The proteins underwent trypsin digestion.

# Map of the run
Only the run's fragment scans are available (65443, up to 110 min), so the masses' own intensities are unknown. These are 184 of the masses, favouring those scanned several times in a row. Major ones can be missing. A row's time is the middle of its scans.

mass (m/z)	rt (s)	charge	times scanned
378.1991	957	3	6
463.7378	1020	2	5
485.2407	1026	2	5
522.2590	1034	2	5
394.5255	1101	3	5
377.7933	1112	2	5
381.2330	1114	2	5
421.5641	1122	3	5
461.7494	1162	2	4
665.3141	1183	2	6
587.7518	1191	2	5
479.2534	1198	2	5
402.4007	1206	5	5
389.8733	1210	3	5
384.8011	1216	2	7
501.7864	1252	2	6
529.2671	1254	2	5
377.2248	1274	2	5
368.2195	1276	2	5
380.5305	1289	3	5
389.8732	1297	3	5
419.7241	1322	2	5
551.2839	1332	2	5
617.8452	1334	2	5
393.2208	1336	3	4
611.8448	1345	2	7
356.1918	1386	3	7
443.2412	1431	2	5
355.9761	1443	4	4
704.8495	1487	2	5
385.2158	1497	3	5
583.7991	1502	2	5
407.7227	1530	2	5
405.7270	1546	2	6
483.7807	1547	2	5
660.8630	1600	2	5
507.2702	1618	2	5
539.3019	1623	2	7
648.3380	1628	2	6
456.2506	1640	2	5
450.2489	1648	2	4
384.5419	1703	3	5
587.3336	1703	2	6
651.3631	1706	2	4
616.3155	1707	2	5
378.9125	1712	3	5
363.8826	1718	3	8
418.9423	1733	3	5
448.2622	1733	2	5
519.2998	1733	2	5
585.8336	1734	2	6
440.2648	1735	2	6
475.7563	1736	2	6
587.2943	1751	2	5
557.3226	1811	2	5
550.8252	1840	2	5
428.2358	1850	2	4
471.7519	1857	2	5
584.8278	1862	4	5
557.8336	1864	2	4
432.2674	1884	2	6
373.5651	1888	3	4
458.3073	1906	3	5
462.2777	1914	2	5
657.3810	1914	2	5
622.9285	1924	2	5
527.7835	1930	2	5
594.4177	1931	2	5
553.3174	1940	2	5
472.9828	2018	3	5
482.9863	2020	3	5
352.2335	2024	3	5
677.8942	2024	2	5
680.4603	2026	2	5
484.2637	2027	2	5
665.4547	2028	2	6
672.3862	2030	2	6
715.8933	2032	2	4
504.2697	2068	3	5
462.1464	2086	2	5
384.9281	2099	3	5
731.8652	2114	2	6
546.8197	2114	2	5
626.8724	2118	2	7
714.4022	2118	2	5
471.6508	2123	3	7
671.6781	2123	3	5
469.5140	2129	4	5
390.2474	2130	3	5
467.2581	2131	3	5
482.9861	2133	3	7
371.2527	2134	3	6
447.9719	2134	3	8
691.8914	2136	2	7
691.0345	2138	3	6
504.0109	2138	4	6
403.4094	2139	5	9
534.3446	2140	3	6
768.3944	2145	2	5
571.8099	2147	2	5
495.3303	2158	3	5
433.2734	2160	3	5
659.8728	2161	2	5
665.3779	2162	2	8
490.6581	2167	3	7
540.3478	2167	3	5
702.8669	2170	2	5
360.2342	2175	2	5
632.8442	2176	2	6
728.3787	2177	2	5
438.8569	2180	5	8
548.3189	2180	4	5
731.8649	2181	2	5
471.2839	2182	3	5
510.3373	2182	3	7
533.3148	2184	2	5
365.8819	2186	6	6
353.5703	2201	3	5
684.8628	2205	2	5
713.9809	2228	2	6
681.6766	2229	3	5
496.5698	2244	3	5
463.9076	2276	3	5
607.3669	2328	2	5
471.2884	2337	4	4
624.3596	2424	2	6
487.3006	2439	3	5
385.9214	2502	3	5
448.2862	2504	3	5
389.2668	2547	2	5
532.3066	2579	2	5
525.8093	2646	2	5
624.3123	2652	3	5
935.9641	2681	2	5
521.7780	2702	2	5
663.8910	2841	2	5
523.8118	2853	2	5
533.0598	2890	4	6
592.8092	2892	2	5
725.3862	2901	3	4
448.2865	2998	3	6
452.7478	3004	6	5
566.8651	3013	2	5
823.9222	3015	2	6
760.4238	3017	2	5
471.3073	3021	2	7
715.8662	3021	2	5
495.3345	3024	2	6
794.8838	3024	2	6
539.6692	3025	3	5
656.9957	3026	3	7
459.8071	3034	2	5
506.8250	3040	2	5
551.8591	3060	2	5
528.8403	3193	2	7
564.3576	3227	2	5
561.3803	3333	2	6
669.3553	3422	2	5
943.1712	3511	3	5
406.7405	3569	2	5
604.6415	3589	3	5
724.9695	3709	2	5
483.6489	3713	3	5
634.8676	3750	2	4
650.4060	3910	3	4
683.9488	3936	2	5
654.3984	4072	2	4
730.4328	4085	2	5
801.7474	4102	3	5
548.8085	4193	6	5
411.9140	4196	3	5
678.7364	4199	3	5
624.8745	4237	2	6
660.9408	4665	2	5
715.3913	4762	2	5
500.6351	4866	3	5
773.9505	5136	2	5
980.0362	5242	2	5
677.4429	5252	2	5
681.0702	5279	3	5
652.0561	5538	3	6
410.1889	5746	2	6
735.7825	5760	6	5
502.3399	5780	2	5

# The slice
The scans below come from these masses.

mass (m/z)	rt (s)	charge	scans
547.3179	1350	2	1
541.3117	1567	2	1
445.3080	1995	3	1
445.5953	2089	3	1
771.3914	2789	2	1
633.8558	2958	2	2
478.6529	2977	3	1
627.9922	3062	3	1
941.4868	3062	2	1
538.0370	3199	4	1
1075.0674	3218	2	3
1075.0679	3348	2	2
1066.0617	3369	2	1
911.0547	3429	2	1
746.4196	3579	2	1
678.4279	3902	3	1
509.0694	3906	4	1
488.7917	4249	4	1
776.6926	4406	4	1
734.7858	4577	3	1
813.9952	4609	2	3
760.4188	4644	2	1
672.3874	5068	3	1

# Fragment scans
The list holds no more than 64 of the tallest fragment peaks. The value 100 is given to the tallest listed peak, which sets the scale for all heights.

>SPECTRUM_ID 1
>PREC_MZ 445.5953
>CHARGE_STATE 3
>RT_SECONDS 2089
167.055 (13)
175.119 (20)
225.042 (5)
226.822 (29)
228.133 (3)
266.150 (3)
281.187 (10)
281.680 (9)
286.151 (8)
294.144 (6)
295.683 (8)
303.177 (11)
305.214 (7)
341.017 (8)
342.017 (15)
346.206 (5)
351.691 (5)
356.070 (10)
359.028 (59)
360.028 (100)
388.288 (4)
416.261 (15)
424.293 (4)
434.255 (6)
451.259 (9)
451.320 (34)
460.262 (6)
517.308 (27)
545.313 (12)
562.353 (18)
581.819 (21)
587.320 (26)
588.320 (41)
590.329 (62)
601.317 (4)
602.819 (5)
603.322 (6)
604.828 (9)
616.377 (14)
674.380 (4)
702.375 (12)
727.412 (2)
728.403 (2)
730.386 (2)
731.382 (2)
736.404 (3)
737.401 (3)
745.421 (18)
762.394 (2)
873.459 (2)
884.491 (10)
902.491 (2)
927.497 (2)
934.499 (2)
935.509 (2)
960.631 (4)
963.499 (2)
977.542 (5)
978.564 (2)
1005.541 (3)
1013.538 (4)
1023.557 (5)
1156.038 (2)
Sequence: [+304.2071]-EREVTIGAR
Assignment confidence: 0.99
Other possibilities: none in contention
Fragment matches:
* 175.12 = y1
* 286.15 = y3-NH3
* 295.68 = b2^2
* 303.18 = y3
* 305.21 = whole tag
* 351.69 = b3-NH3^2
* 416.26 = y4
* 434.26 = b1
* 451.26 = y8^2
* 460.26 = b5^2
* 517.31 = y5
* 545.31 = b7^2
* 616.38 = y6
* 702.38 = b3-NH3
* 727.41 = y7-H2O
* 745.42 = y7
* 884.49 = y8-NH3
* 902.49 = b5-NH3

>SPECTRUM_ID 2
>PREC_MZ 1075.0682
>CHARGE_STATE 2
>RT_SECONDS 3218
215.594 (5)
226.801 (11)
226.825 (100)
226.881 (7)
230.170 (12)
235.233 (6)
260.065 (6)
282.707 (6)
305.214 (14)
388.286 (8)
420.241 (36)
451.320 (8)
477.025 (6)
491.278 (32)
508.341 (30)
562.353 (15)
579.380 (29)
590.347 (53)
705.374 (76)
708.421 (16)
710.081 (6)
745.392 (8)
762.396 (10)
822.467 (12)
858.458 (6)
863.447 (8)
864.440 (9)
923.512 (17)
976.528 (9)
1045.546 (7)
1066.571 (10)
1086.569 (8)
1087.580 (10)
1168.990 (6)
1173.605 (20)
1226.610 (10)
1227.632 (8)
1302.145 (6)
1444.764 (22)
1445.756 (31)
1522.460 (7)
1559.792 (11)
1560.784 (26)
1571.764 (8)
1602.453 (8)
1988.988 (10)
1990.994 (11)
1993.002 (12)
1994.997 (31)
Sequence: [+304.2071]-DAVN[+0.9840]GTISYTNEAGK[+304.2071]
Assignment confidence: 0.99
Other possibilities: none in contention
Fragment matches:
* 305.21 = whole tag
* 420.24 = b1
* 451.32 = y1
* 491.28 = b2
* 508.34 = y2
* 562.35 = a3
* 579.38 = y3
* 590.35 = b3
* 705.37 = b4
* 708.42 = y4
* 762.40 = b5
* 822.47 = y5
* 863.45 = b6
* 923.51 = y6
* 976.53 = b7
* 1045.55 = b8-H2O
* 1086.57 = y7
* 1087.58 = y7 13C
* 1173.61 = y8
* 1226.61 = b9
* 1444.76 = y11
* 1445.76 = y11 13C
* 1559.79 = y12

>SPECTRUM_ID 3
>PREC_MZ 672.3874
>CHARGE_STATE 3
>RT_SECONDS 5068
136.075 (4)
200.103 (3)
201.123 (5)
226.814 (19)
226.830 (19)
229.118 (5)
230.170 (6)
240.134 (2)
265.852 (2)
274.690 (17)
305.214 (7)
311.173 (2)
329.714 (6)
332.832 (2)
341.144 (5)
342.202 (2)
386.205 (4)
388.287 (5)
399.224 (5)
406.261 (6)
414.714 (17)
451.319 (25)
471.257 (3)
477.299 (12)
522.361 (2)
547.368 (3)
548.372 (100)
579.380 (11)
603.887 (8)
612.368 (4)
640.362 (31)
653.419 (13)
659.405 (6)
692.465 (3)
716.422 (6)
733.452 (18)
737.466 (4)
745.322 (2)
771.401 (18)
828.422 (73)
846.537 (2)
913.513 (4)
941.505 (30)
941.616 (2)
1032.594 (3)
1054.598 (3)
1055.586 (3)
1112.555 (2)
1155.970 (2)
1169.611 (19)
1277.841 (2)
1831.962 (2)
Sequence: [+304.2071]-TAYMGLLDIGQPK[+304.2071]
Assignment confidence: 0.99
Other possibilities: none in contention
Fragment matches:
* 136.08 = imm(Y)
* 201.12 = int LD-CO
* 229.12 = int LD
* 274.69 = y2^2
* 305.21 = whole tag
* 342.20 = int LLD
* 399.22 = int GLLD
* 406.26 = b1
* 451.32 = y1
* 477.30 = b2
* 548.37 = y2
* 612.37 = a3
* 640.36 = b3
* 659.41 = y3-NH3
* 716.42 = y4-NH3
* 733.45 = y4
* 771.40 = b4
* 828.42 = b5
* 846.54 = y5
* 913.51 = a6
* 941.51 = b6
* 1054.60 = b7
* 1169.61 = b8

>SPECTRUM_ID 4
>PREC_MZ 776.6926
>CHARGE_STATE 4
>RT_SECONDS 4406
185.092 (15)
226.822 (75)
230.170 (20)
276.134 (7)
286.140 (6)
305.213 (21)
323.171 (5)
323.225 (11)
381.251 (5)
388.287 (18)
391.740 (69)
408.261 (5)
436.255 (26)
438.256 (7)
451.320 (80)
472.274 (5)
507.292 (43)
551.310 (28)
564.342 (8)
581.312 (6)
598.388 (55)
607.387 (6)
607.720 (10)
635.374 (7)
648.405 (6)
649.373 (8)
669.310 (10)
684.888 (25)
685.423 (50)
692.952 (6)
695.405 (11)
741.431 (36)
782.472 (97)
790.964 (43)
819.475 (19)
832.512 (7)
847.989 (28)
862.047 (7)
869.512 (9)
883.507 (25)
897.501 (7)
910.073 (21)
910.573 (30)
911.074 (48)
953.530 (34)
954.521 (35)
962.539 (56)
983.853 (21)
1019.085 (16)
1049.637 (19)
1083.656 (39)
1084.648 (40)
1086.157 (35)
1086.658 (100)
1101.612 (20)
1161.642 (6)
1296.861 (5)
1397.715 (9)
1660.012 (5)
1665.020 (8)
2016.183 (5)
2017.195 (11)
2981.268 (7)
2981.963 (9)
Sequence: FQQAGHK[+304.2071]PVALVGGATGLIGDPSFK[+304.2071]
Assignment confidence: 0.99
Other possibilities: none in contention
Fragment matches:
* 185.09 = int PS
* 276.13 = b2
* 286.14 = int IGD
* 305.21 = whole tag
* 381.25 = int PVAL
* 391.74 = y4^2
* 451.32 = y1
* 551.31 = b7^2
* 598.39 = y2
* 649.37 = b9^2
* 669.31 = b6
* 684.89 = b10^2
* 685.42 = y3
* 741.43 = b11^2
* 782.47 = y4
* 790.96 = b12^2
* 819.48 = b13^2
* 847.99 = b14^2
* 883.51 = b15^2
* 897.50 = y5
* 953.53 = b17-H2O^2
* 954.52 = y6
* 962.54 = b17^2
* 1019.09 = b18^2
* 1101.61 = b7
* 1161.64 = b21^2

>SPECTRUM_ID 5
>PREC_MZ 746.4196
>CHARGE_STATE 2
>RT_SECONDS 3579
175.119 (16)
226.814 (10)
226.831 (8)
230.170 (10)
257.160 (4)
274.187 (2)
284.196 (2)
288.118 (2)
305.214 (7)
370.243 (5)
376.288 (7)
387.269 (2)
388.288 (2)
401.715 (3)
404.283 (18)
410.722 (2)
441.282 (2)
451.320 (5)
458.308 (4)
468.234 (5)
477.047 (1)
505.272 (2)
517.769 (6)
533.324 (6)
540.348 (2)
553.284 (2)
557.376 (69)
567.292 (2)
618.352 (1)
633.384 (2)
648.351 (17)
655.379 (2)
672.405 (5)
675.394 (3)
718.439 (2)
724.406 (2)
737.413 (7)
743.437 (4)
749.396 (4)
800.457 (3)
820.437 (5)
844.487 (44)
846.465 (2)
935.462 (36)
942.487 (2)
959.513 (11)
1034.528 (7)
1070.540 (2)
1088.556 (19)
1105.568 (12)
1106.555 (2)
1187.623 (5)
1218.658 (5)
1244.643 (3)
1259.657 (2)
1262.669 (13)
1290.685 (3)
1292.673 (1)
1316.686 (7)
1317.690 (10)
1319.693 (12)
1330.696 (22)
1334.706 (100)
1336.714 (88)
Sequence: [+304.2071]-VEDTADVALVR
Assignment confidence: 0.99
Other possibilities: none in contention
Fragment matches:
* 175.12 = y1
* 257.16 = y2-NH3
* 274.19 = y2
* 284.20 = int VAL
* 288.12 = int DTA
* 305.21 = whole tag
* 370.24 = y3-NH3
* 376.29 = a1
* 387.27 = y3
* 404.28 = b1
* 441.28 = y4-NH3
* 458.31 = y4
* 533.32 = b2
* 540.35 = y5-NH3
* 557.38 = y5
* 648.35 = b3
* 655.38 = y6-NH3
* 672.41 = y6
* 737.41 = p-H2O^2
* 743.44 = y7
* 749.40 = b4
* 820.44 = b5
* 844.49 = y8
* 935.46 = b6
* 942.49 = y9-NH3
* 959.51 = y9
* 1034.53 = b7
* 1070.54 = y10-H2O
* 1088.56 = y10
* 1105.57 = b8
* 1218.66 = b9

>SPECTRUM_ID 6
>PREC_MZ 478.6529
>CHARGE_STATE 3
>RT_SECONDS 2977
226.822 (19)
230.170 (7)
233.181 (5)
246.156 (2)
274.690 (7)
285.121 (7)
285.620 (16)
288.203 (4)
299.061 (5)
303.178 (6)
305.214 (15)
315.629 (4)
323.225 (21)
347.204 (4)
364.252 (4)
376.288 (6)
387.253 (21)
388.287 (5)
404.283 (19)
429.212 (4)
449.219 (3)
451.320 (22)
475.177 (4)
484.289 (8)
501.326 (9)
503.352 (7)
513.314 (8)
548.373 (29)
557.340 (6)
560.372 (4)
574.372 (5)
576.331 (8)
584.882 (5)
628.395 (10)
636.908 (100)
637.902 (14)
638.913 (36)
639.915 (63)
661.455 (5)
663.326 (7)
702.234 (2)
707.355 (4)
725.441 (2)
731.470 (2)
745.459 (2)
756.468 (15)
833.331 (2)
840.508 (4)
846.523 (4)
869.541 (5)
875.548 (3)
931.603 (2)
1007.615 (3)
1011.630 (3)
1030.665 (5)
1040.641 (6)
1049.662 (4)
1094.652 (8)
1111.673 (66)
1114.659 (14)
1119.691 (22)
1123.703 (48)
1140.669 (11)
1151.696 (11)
Sequence: [+304.2071]-VVGGRIPK[+304.2071]
Assignment confidence: 0.99
Other possibilities: none in contention
Fragment matches:
* 274.69 = y2^2
* 305.21 = whole tag
* 376.29 = a1
* 387.25 = b5^2
* 404.28 = b1
* 451.32 = y1
* 503.35 = b2
* 548.37 = y2
* 560.37 = b3
* 661.46 = y3
* 756.47 = b5-NH3
* 931.60 = y6
* 1030.67 = y7

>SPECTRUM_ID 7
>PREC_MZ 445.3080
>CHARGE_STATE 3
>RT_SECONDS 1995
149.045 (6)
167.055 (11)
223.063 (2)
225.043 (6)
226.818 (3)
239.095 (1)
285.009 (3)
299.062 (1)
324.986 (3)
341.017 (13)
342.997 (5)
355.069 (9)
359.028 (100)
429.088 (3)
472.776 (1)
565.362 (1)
Sequence: not identified

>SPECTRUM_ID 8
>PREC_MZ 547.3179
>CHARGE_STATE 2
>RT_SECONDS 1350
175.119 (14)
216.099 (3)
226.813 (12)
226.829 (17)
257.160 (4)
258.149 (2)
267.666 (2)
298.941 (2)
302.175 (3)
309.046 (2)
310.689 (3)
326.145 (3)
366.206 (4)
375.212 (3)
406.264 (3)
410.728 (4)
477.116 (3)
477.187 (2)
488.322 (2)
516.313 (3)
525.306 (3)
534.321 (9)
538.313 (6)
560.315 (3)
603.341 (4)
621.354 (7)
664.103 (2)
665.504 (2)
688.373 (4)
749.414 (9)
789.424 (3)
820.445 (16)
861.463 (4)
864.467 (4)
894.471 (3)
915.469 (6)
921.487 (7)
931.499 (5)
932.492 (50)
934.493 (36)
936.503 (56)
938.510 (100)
Sequence: [+304.2071]-TQSQAVR
Assignment confidence: 0.99
Other possibilities: none in contention
Fragment matches:
* 175.12 = y1
* 257.16 = y2-NH3
* 406.26 = b1
* 516.31 = b2-H2O
* 534.32 = b2
* 538.31 = p-H2O^2
* 560.32 = y5
* 603.34 = b3-H2O
* 621.35 = b3
* 688.37 = y6
* 749.41 = b4
* 820.45 = b5

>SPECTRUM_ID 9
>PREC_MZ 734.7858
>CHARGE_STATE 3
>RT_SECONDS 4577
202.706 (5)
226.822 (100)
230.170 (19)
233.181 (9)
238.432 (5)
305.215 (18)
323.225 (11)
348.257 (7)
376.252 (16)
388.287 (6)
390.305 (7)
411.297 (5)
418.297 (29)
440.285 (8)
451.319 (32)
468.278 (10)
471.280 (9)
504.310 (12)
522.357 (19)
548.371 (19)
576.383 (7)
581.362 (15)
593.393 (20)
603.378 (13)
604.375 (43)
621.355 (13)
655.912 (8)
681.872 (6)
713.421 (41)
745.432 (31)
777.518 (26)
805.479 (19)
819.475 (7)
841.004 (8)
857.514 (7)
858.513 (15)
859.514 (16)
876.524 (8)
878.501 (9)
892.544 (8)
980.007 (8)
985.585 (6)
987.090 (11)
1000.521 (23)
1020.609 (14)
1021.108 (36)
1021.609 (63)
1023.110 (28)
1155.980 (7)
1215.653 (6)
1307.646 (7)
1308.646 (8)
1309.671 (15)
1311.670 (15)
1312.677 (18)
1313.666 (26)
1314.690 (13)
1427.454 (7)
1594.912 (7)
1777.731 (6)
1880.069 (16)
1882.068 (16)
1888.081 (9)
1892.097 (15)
Sequence: [+304.2071]-AQQFVK[+304.2071]DALAAK[+304.2071]
Assignment confidence: 0.99
Other possibilities: none in contention
Fragment matches:
* 305.22 = whole tag
* 348.26 = a1
* 376.25 = b1
* 451.32 = y1
* 504.31 = b2
* 522.36 = y2
* 593.39 = y3
* 604.38 = a3
* 655.91 = b6^2
* 713.42 = b7^2
* 777.52 = y5
* 805.48 = b9^2
* 841.00 = b10^2
* 876.52 = b11^2
* 878.50 = b5
* 892.54 = y6

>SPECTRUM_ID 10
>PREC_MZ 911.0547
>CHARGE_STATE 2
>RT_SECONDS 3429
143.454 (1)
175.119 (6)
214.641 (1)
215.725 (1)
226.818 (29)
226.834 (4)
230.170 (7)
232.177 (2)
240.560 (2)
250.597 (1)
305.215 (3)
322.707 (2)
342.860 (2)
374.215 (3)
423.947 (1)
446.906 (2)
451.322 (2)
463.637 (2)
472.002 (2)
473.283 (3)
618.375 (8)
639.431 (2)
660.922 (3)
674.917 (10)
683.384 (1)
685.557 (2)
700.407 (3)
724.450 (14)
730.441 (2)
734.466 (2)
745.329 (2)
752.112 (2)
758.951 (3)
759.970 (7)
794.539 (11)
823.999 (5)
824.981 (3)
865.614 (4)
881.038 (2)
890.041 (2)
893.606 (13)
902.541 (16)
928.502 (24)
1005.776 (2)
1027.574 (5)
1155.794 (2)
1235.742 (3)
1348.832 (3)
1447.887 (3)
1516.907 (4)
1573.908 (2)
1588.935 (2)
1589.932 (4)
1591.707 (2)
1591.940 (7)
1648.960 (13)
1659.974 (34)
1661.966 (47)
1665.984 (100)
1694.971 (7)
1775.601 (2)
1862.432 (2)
Sequence: [+304.2071]-GK[+304.2071]VPMNIVAQR
Assignment confidence: 0.99
Other possibilities: none in contention
Fragment matches:
* 175.12 = y1
* 305.22 = whole tag
* 374.22 = y3
* 473.28 = y4
* 618.38 = b6^2
* 674.92 = b7^2
* 683.38 = y6-NH3
* 700.41 = y6
* 724.45 = b8^2
* 730.44 = y10^2
* 759.97 = b9^2
* 794.54 = b2
* 824.00 = b10^2
* 865.61 = a3
* 893.61 = b3
* 902.54 = p-NH3^2
* 928.50 = y8
* 1027.57 = y9
* 1235.74 = b6
* 1348.83 = b7
* 1447.89 = b8

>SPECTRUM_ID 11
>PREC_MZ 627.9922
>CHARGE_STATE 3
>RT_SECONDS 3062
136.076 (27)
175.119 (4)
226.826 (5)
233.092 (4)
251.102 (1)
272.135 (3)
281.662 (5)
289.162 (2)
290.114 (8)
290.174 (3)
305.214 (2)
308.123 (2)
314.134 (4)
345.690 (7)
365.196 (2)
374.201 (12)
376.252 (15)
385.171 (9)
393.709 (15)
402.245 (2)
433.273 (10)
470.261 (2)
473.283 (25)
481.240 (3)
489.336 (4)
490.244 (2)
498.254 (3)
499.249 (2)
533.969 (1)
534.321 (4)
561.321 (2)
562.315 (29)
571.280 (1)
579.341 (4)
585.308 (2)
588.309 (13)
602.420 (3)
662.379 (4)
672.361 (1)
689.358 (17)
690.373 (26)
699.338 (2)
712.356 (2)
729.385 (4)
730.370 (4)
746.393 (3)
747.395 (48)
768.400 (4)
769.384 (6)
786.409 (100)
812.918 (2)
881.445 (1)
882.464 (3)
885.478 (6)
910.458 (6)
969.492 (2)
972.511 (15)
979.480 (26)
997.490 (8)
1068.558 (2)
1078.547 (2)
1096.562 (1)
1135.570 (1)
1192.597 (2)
Sequence: [+304.2071]-AGEQGYSVPTDAINR
Assignment confidence: 0.99
Other possibilities: none in contention
Fragment matches:
* 136.08 = imm(Y)
* 175.12 = y1
* 233.09 = int YS-H2O
* 251.10 = int YS
* 272.14 = y2-NH3
* 289.16 = y2
* 290.11 = int GYS-H2O
* 305.21 = whole tag
* 308.12 = int GYS
* 314.13 = int PTD
* 376.25 = b1
* 385.17 = int PTDA
* 393.71 = y7^2
* 402.25 = y3
* 433.27 = b2
* 473.28 = y4
* 498.25 = int PTDAI
* 534.32 = a3
* 562.32 = b3
* 571.28 = y5-NH3
* 588.31 = y5
* 662.38 = a4
* 672.36 = b4-H2O
* 689.36 = y6
* 690.37 = b4
* 729.39 = b5-H2O
* 730.37 = b5-NH3
* 747.40 = b5
* 768.40 = y7-H2O
* 769.38 = y7-NH3
* 786.41 = y7
* 882.46 = a6
* 885.48 = y8
* 910.46 = b6
* 969.49 = a7
* 972.51 = y9
* 979.48 = b7-H2O
* 997.49 = b7
* 1068.56 = a8
* 1078.55 = b8-H2O
* 1096.56 = b8
* 1135.57 = y10
* 1192.60 = y11

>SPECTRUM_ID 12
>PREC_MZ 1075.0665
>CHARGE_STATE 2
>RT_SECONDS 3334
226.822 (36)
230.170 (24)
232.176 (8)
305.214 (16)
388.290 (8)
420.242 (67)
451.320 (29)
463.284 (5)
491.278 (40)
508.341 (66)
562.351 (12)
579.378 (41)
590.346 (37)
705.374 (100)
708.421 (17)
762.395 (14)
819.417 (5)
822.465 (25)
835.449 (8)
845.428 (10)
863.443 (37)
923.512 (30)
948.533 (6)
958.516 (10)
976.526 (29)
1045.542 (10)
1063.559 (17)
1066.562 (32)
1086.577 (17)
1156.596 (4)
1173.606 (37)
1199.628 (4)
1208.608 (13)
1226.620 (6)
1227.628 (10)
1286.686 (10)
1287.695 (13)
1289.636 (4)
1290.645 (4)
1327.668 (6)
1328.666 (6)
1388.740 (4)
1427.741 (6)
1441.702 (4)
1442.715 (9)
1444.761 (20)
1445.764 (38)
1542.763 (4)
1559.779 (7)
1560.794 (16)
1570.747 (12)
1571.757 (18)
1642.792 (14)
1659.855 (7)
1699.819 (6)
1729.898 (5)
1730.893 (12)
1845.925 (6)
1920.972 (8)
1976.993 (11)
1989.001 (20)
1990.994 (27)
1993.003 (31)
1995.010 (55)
Same precursor as scan 2, but 2 min later. Recurring here: scan 2's y3, y4, y5, y6, y7, y8, y11 and y12.
Sequence: [+304.2071]-DAVN[+0.9840]GTISYTNEAGK[+304.2071]
Assignment confidence: 0.99
Other possibilities: none in contention
Fragment matches:
* 305.21 = whole tag
* 420.24 = b1
* 451.32 = y1
* 463.28 = a2
* 491.28 = b2
* 508.34 = y2
* 562.35 = a3
* 579.38 = y3
* 590.35 = b3
* 705.37 = b4
* 708.42 = y4
* 762.40 = b5
* 822.47 = y5
* 835.45 = a6
* 845.43 = b6-H2O
* 863.44 = b6
* 923.51 = y6
* 948.53 = a7
* 958.52 = b7-H2O
* 976.53 = b7
* 1045.54 = b8-H2O
* 1063.56 = b8
* 1066.56 = p-NH3^2
* 1086.58 = y7
* 1173.61 = y8
* 1208.61 = b9-H2O
* 1226.62 = b9
* 1286.69 = y9
* 1287.70 = y9 13C
* 1327.67 = b10
* 1328.67 = b10 13C
* 1427.74 = y11-NH3
* 1441.70 = b11
* 1444.76 = y11
* 1542.76 = y12-NH3
* 1559.78 = y12
* 1570.75 = b12
* 1571.76 = b12 13C
* 1729.90 = y14

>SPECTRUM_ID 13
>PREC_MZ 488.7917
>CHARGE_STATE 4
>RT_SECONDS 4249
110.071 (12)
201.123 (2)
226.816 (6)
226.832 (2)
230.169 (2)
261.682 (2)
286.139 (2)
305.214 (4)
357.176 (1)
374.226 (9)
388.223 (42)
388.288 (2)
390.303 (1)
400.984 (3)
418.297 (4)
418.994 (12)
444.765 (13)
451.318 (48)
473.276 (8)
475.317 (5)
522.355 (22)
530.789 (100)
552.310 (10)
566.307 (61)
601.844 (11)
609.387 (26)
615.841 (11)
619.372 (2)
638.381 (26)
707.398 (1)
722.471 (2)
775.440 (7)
Sequence: [+304.2071]-IGYHLGDAVLSAK[+304.2071]
Assignment confidence: 0.99
Other possibilities: none in contention
Fragment matches:
* 110.07 = imm(H)
* 201.12 = int LS
* 261.68 = y2^2
* 286.14 = int LGD
* 305.21 = whole tag
* 357.18 = int LGDA
* 388.22 = b4^2
* 390.30 = a1
* 418.30 = b1
* 444.77 = b5^2
* 451.32 = y1
* 473.28 = b6^2
* 475.32 = b2
* 522.36 = y2
* 530.79 = b7^2
* 566.31 = b8^2
* 609.39 = y3
* 615.84 = b9^2
* 638.38 = b3
* 722.47 = y4
* 775.44 = b4

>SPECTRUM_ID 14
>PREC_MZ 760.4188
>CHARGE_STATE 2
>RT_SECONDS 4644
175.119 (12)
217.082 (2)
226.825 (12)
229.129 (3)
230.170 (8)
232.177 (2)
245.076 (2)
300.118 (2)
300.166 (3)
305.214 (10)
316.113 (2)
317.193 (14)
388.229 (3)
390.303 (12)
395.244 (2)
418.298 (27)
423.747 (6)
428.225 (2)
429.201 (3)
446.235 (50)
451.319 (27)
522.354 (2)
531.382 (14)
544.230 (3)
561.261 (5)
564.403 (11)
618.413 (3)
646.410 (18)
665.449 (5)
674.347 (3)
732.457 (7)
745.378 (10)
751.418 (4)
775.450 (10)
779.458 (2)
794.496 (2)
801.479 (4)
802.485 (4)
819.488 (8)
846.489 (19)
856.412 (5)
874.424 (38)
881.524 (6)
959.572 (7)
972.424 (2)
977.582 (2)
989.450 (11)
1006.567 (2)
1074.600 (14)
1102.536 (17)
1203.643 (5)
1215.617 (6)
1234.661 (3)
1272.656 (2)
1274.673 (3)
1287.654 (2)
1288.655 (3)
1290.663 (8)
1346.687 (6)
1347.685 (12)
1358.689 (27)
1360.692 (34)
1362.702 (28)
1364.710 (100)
Sequence: [+304.2071]-LIDEAIDEAAR
Assignment confidence: 0.99
Other possibilities: none in contention
Fragment matches:
* 175.12 = y1
* 217.08 = int DE-CO
* 229.13 = y2-NH3
* 245.08 = int DE
* 300.17 = y3-NH3
* 305.21 = whole tag
* 316.11 = int DEA
* 317.19 = y3
* 390.30 = a1
* 418.30 = b1
* 428.23 = y4-H2O
* 429.20 = int IDEA
* 446.24 = y4
* 531.38 = b2
* 544.23 = y5-NH3
* 561.26 = y5
* 618.41 = a3
* 646.41 = b3
* 674.35 = y6
* 745.38 = y7
* 751.42 = p-H2O^2
* 775.45 = b4
* 846.49 = b5
* 856.41 = y8-H2O
* 874.42 = y8
* 959.57 = b6
* 972.42 = y9-NH3
* 989.45 = y9
* 1074.60 = b7
* 1102.54 = y10
* 1203.64 = b8
* 1274.67 = b9

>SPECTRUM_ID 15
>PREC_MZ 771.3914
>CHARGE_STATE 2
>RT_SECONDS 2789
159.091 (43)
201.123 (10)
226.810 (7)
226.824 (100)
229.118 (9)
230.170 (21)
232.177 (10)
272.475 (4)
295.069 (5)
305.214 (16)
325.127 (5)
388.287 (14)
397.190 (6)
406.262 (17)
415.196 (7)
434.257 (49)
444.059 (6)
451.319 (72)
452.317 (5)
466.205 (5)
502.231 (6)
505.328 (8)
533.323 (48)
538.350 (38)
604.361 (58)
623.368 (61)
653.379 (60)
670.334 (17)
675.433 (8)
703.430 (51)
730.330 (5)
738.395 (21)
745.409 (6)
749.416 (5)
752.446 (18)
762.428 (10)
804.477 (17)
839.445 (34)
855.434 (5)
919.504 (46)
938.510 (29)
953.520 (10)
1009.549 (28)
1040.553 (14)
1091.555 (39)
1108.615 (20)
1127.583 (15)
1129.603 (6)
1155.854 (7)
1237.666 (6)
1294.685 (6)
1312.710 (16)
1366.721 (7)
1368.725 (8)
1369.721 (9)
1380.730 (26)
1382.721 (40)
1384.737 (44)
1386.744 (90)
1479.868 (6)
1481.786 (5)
Sequence: EVWSSNSVDSK[+304.2071]
Assignment confidence: 0.99
Other possibilities: none in contention
Fragment matches:
* 159.09 = imm(W)
* 201.12 = a2
* 229.12 = b2
* 305.21 = whole tag
* 397.19 = b3-H2O
* 415.20 = b3
* 451.32 = y1
* 502.23 = b4
* 538.35 = y2
* 653.38 = y3
* 752.45 = y4
* 953.52 = y6
* 1040.55 = y7
* 1127.58 = y8

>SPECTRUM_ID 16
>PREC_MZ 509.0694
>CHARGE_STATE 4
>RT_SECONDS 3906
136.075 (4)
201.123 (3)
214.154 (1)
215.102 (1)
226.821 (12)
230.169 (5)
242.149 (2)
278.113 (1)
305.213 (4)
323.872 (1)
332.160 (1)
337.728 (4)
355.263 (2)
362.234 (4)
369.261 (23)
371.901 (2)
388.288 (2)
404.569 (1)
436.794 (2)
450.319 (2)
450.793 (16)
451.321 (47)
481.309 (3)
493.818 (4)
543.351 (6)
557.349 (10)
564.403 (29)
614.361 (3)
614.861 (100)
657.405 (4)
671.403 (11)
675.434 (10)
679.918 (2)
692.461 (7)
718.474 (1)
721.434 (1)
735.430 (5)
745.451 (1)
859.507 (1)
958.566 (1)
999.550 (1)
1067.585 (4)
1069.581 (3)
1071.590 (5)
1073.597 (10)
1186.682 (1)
Sequence: [+304.2071]-K[+304.2071]YNVDIQIK[+304.2071]
Assignment confidence: 0.99
Other possibilities: none in contention
Fragment matches:
* 136.08 = imm(Y)
* 214.15 = int IQ-CO
* 215.10 = int VD
* 242.15 = int IQ
* 278.11 = int YN
* 305.21 = whole tag
* 369.26 = b1^2
* 450.79 = b2^2
* 451.32 = y1
* 557.35 = b4^2
* 564.40 = y2
* 614.86 = b5^2
* 671.40 = b6^2
* 675.43 = y3-NH3
* 692.46 = y3
* 735.43 = b7^2

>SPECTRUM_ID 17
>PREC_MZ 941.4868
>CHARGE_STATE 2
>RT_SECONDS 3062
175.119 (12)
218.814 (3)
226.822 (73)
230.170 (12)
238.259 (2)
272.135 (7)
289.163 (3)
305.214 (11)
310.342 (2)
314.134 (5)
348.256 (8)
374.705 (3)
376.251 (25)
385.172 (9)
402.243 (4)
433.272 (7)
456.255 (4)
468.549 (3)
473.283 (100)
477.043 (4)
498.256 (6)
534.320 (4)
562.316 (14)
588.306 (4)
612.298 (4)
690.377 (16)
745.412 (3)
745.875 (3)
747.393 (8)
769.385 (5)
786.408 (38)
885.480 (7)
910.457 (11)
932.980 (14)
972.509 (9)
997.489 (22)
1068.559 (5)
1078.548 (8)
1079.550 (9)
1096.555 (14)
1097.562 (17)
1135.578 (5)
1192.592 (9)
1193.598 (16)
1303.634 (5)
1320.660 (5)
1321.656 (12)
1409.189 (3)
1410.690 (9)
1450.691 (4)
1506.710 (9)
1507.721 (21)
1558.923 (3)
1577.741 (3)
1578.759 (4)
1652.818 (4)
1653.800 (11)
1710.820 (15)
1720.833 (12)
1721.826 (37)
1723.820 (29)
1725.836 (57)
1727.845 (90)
The same neutral mass as scan 11, at another charge and at about the same time. Shared peaks include that scan's y3, y4, y5, y7, y8, y9, y10 and y11.
Sequence: [+304.2071]-AGEQGYSVPTDAINR
Assignment confidence: 0.99
Other possibilities: none in contention
Fragment matches:
* 175.12 = y1
* 272.14 = y2-NH3
* 289.16 = y2
* 305.21 = whole tag
* 314.13 = int PTD
* 348.26 = a1
* 376.25 = b1
* 385.17 = int PTDA
* 402.24 = y3
* 433.27 = b2
* 456.26 = y4-NH3
* 473.28 = y4
* 498.26 = int PTDAI
* 534.32 = a3
* 562.32 = b3
* 588.31 = y5
* 612.30 = int PTDAIN
* 690.38 = b4
* 747.39 = b5
* 769.39 = y7-NH3
* 786.41 = y7
* 885.48 = y8
* 910.46 = b6
* 932.98 = p-NH3^2
* 972.51 = y9
* 997.49 = b7
* 1068.56 = a8
* 1078.55 = b8-H2O
* 1079.55 = b8-H2O 13C
* 1096.56 = b8
* 1097.56 = b8 13C
* 1135.58 = y10
* 1192.59 = y11
* 1193.60 = b9
* 1303.63 = y12-NH3
* 1320.66 = y12
* 1506.71 = y14

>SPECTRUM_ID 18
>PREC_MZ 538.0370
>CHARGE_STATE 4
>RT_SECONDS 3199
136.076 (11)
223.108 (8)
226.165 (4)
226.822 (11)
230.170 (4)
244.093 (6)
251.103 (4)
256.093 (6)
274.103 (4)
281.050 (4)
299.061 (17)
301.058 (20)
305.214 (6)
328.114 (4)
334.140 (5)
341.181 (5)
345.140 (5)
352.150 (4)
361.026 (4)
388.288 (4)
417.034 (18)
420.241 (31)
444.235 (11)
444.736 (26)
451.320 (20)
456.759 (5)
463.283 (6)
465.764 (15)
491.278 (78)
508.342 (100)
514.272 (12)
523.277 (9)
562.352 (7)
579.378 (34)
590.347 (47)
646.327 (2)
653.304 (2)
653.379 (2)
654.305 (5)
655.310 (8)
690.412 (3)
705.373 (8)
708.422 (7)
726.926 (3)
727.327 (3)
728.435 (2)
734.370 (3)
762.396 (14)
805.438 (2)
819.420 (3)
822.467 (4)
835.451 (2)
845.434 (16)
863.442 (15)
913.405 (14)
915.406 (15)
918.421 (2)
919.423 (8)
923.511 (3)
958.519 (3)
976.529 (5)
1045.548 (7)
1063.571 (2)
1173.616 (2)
The same neutral mass as scan 12, at another charge, but 2 min earlier. Recurring here: that scan's b7, y1, y2, y3, y4, y5, y6 and y8.
Sequence: [+304.2071]-DAVN[+0.9840]GTISYTNEAGK[+304.2071]
Assignment confidence: 0.99
Other possibilities: none in contention
Fragment matches:
* 136.08 = imm(Y)
* 223.11 = int SY-CO
* 226.17 = y1^2
* 244.09 = int NE
* 251.10 = int SY
* 256.09 = int N[+0.9840]GT-H2O
* 274.10 = int N[+0.9840]GT
* 305.21 = whole tag
* 334.14 = int SYT-H2O
* 345.14 = int TNE
* 352.15 = int SYT
* 420.24 = b1
* 451.32 = y1
* 463.28 = a2
* 491.28 = b2
* 508.34 = y2
* 562.35 = a3
* 579.38 = y3
* 590.35 = b3
* 690.41 = y4-H2O
* 705.37 = b4
* 708.42 = y4
* 762.40 = b5
* 805.44 = y5-NH3
* 822.47 = y5
* 835.45 = a6
* 845.43 = b6-H2O
* 863.44 = b6
* 923.51 = y6
* 958.52 = b7-H2O
* 976.53 = b7
* 1045.55 = b8-H2O
* 1173.62 = y8

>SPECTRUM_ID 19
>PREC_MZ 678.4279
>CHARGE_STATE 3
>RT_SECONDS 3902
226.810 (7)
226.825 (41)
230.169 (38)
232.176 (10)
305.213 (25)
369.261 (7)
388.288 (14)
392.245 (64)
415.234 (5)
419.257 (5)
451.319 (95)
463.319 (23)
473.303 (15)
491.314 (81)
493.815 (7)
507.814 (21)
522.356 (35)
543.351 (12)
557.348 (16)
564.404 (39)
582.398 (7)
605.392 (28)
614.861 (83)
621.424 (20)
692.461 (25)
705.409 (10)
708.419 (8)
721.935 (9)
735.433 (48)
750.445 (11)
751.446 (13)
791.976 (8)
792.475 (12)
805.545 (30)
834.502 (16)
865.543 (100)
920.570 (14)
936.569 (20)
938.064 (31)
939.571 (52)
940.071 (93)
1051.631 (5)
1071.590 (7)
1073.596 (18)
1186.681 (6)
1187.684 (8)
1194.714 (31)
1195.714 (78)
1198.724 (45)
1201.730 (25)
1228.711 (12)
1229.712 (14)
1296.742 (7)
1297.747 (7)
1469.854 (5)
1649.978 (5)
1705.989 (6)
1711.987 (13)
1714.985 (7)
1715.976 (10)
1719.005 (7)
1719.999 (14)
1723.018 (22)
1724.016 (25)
The same neutral mass as scan 16, at another charge and at about the same time. Shared peaks include scan 16's b1^2, b4^2, b5^2, b7^2, y1, y2 and y3.
Sequence: [+304.2071]-K[+304.2071]YNVDIQIK[+304.2071]
Assignment confidence: 0.90
Other possibilities: none in contention
Fragment matches:
* 305.21 = whole tag
* 369.26 = b1^2
* 451.32 = y1
* 507.81 = b3^2
* 557.35 = b4^2
* 564.40 = y2
* 614.86 = b5^2
* 692.46 = y3
* 735.43 = b7^2
* 791.98 = b8^2
* 792.48 = b8^2 13C
* 805.55 = y4
* 920.57 = y5
* 1228.71 = b5
* 1229.71 = b5 13C
* 1296.74 = y8
* 1297.75 = y8 13C
* 1469.85 = b7

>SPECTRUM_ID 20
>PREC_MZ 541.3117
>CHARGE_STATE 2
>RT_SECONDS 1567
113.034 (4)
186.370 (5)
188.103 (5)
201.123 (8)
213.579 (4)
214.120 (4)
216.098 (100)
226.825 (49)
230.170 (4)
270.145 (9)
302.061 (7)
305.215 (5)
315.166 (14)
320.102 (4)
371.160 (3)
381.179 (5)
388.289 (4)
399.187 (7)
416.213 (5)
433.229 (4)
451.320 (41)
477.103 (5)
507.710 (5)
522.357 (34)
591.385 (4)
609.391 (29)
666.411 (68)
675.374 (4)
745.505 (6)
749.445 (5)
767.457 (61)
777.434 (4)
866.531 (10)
Sequence: TNVTGSAK[+304.2071]
Assignment confidence: 0.99
Other possibilities: none in contention
Fragment matches:
* 188.10 = a2
* 201.12 = int VT
* 214.12 = int NV
* 216.10 = b2
* 305.22 = whole tag
* 315.17 = b3
* 399.19 = b4-NH3
* 416.21 = b4
* 451.32 = y1
* 522.36 = y2
* 591.39 = y3-H2O
* 609.39 = y3
* 666.41 = y4
* 749.45 = y5-H2O
* 767.46 = y5
* 866.53 = y6

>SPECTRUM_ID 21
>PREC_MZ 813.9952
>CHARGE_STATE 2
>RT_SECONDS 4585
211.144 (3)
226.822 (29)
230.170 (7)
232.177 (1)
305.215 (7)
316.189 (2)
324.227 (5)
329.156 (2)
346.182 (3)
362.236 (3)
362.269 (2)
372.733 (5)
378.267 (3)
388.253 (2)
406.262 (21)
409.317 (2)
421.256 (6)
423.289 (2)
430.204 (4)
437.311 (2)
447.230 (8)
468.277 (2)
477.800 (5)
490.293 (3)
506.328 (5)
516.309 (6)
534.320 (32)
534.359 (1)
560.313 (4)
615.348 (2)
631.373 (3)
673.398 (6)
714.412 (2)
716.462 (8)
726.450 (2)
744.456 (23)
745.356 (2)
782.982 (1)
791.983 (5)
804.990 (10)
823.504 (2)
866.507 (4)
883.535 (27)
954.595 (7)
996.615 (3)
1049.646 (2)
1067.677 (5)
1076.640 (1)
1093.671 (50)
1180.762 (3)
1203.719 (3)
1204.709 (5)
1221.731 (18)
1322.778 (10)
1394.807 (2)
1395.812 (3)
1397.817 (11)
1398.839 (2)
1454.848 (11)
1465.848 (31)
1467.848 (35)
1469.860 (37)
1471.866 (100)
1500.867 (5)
Sequence: [+304.2071]-TQPLPILITGGGR
Assignment confidence: 0.99
Other possibilities: none in contention
Fragment matches:
* 211.14 = int PL
* 305.22 = whole tag
* 324.23 = int LPI
* 329.16 = y4-NH3
* 346.18 = y4
* 378.27 = a1
* 406.26 = b1
* 430.20 = y5-NH3
* 437.31 = int LPIL
* 447.23 = y5
* 506.33 = a2
* 516.31 = b2-H2O
* 534.32 = b2
* 560.31 = y6
* 631.37 = b3
* 673.40 = y7
* 716.46 = a4
* 726.45 = b4-H2O
* 744.46 = b4
* 804.99 = p-H2O^2
* 823.50 = b5-H2O
* 866.51 = y9-NH3
* 883.54 = y9
* 954.60 = b6
* 996.62 = y10
* 1067.68 = b7
* 1076.64 = y11-NH3
* 1093.67 = y11
* 1180.76 = b8
* 1203.72 = y12-H2O
* 1204.71 = y12-NH3
* 1221.73 = y12

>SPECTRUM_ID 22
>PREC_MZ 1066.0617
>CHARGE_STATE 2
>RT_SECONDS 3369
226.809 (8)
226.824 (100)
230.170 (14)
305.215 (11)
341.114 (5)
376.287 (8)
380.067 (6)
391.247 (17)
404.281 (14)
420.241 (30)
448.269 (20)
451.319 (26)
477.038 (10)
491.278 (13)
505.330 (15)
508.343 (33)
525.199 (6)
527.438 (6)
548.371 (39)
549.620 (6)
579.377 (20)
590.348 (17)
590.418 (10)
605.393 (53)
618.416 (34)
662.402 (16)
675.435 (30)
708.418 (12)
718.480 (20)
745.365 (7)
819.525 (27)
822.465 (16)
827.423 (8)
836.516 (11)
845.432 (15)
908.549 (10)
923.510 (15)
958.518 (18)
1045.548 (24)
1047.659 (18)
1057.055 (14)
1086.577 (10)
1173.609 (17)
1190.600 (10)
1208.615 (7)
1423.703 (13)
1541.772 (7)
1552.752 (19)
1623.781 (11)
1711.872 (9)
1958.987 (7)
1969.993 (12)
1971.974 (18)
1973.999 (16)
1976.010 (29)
Against scan 12, this peptide measures about 18.01 Da lighter. Recurring here: that scan's y1, y2, y3, y4, y5, y6, y7 and y8. Moved by the same mass: that scan's b6 to 845.43, b7 to 958.52, b8 to 1045.55, b9 to 1208.62, b11 to 1423.70.
Sequence: [+304.2071]-DAVN[-17.0265]GTISYTNEAGK[+304.2071]
Assignment confidence: 0.70
Other possibilities: none in contention
Fragment matches:
* 305.22 = whole tag
* 420.24 = b1
* 451.32 = y1
* 491.28 = b2
* 508.34 = y2
* 579.38 = y3
* 590.35 = b3
* 708.42 = y4
* 822.47 = y5
* 827.42 = b6-H2O
* 845.43 = b6
* 923.51 = y6
* 958.52 = b7
* 1045.55 = b8
* 1057.06 = p-H2O^2
* 1086.58 = y7
* 1173.61 = y8
* 1190.60 = b9-H2O
* 1208.62 = b9
* 1423.70 = b11
* 1541.77 = y12
* 1552.75 = b12
* 1623.78 = b13
* 1711.87 = y14

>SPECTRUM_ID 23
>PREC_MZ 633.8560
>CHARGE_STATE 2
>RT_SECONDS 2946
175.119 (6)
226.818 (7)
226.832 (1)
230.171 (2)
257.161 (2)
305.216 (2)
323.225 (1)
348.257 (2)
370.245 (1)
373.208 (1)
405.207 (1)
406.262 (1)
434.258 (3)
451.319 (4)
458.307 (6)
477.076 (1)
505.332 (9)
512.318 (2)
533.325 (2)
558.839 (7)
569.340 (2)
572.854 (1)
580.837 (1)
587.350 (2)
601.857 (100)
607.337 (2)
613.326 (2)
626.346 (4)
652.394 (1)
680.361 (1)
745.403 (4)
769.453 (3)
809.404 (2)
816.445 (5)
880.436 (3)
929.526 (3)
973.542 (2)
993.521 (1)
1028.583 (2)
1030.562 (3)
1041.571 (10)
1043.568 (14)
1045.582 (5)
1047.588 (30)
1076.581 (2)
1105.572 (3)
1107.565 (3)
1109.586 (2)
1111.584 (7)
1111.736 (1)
Sequence: [+304.2071]-EVM[+15.9949]EALVR
Assignment confidence: 0.90
Other possibilities: none in contention
Fragment matches:
* 175.12 = y1
* 257.16 = y2-NH3
* 305.22 = whole tag
* 370.25 = y3-NH3
* 406.26 = a1
* 434.26 = b1
* 458.31 = y4
* 505.33 = a2
* 533.33 = b2
* 569.34 = y5-H2O
* 587.35 = y5
* 601.86 = p-CH4SO^2
* 680.36 = b3
* 745.40 = b4-CH4SO
* 769.45 = y7-CH4SO
* 809.40 = b4
* 816.45 = b5-CH4SO
* 880.44 = b5
* 929.53 = b6-CH4SO
* 993.52 = b6

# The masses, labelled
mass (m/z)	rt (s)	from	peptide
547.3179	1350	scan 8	[+304.2071]-TQSQAVR
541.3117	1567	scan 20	TNVTGSAK[+304.2071]
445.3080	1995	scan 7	unknown
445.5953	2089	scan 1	[+304.2071]-EREVTIGAR
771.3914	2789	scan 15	EVWSSNSVDSK[+304.2071]
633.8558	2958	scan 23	[+304.2071]-EVM[+15.9949]EALVR
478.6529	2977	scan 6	[+304.2071]-VVGGRIPK[+304.2071]
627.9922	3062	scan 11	[+304.2071]-AGEQGYSVPTDAINR
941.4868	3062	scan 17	[+304.2071]-AGEQGYSVPTDAINR
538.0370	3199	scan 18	[+304.2071]-DAVN[+0.9840]GTISYTNEAGK[+304.2071]
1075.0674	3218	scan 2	[+304.2071]-DAVN[+0.9840]GTISYTNEAGK[+304.2071]
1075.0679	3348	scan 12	[+304.2071]-DAVN[+0.9840]GTISYTNEAGK[+304.2071]
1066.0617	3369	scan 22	[+304.2071]-DAVN[-17.0265]GTISYTNEAGK[+304.2071] (uncertain)
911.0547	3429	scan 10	[+304.2071]-GK[+304.2071]VPMNIVAQR
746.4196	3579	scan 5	[+304.2071]-VEDTADVALVR
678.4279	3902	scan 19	[+304.2071]-K[+304.2071]YNVDIQIK[+304.2071]
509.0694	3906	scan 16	[+304.2071]-K[+304.2071]YNVDIQIK[+304.2071]
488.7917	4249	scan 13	[+304.2071]-IGYHLGDAVLSAK[+304.2071]
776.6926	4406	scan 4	FQQAGHK[+304.2071]PVALVGGATGLIGDPSFK[+304.2071]
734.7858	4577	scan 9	[+304.2071]-AQQFVK[+304.2071]DALAAK[+304.2071]
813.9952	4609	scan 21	[+304.2071]-TQPLPILITGGGR
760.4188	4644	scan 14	[+304.2071]-LIDEAIDEAAR
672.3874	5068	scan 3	[+304.2071]-TAYMGLLDIGQPK[+304.2071]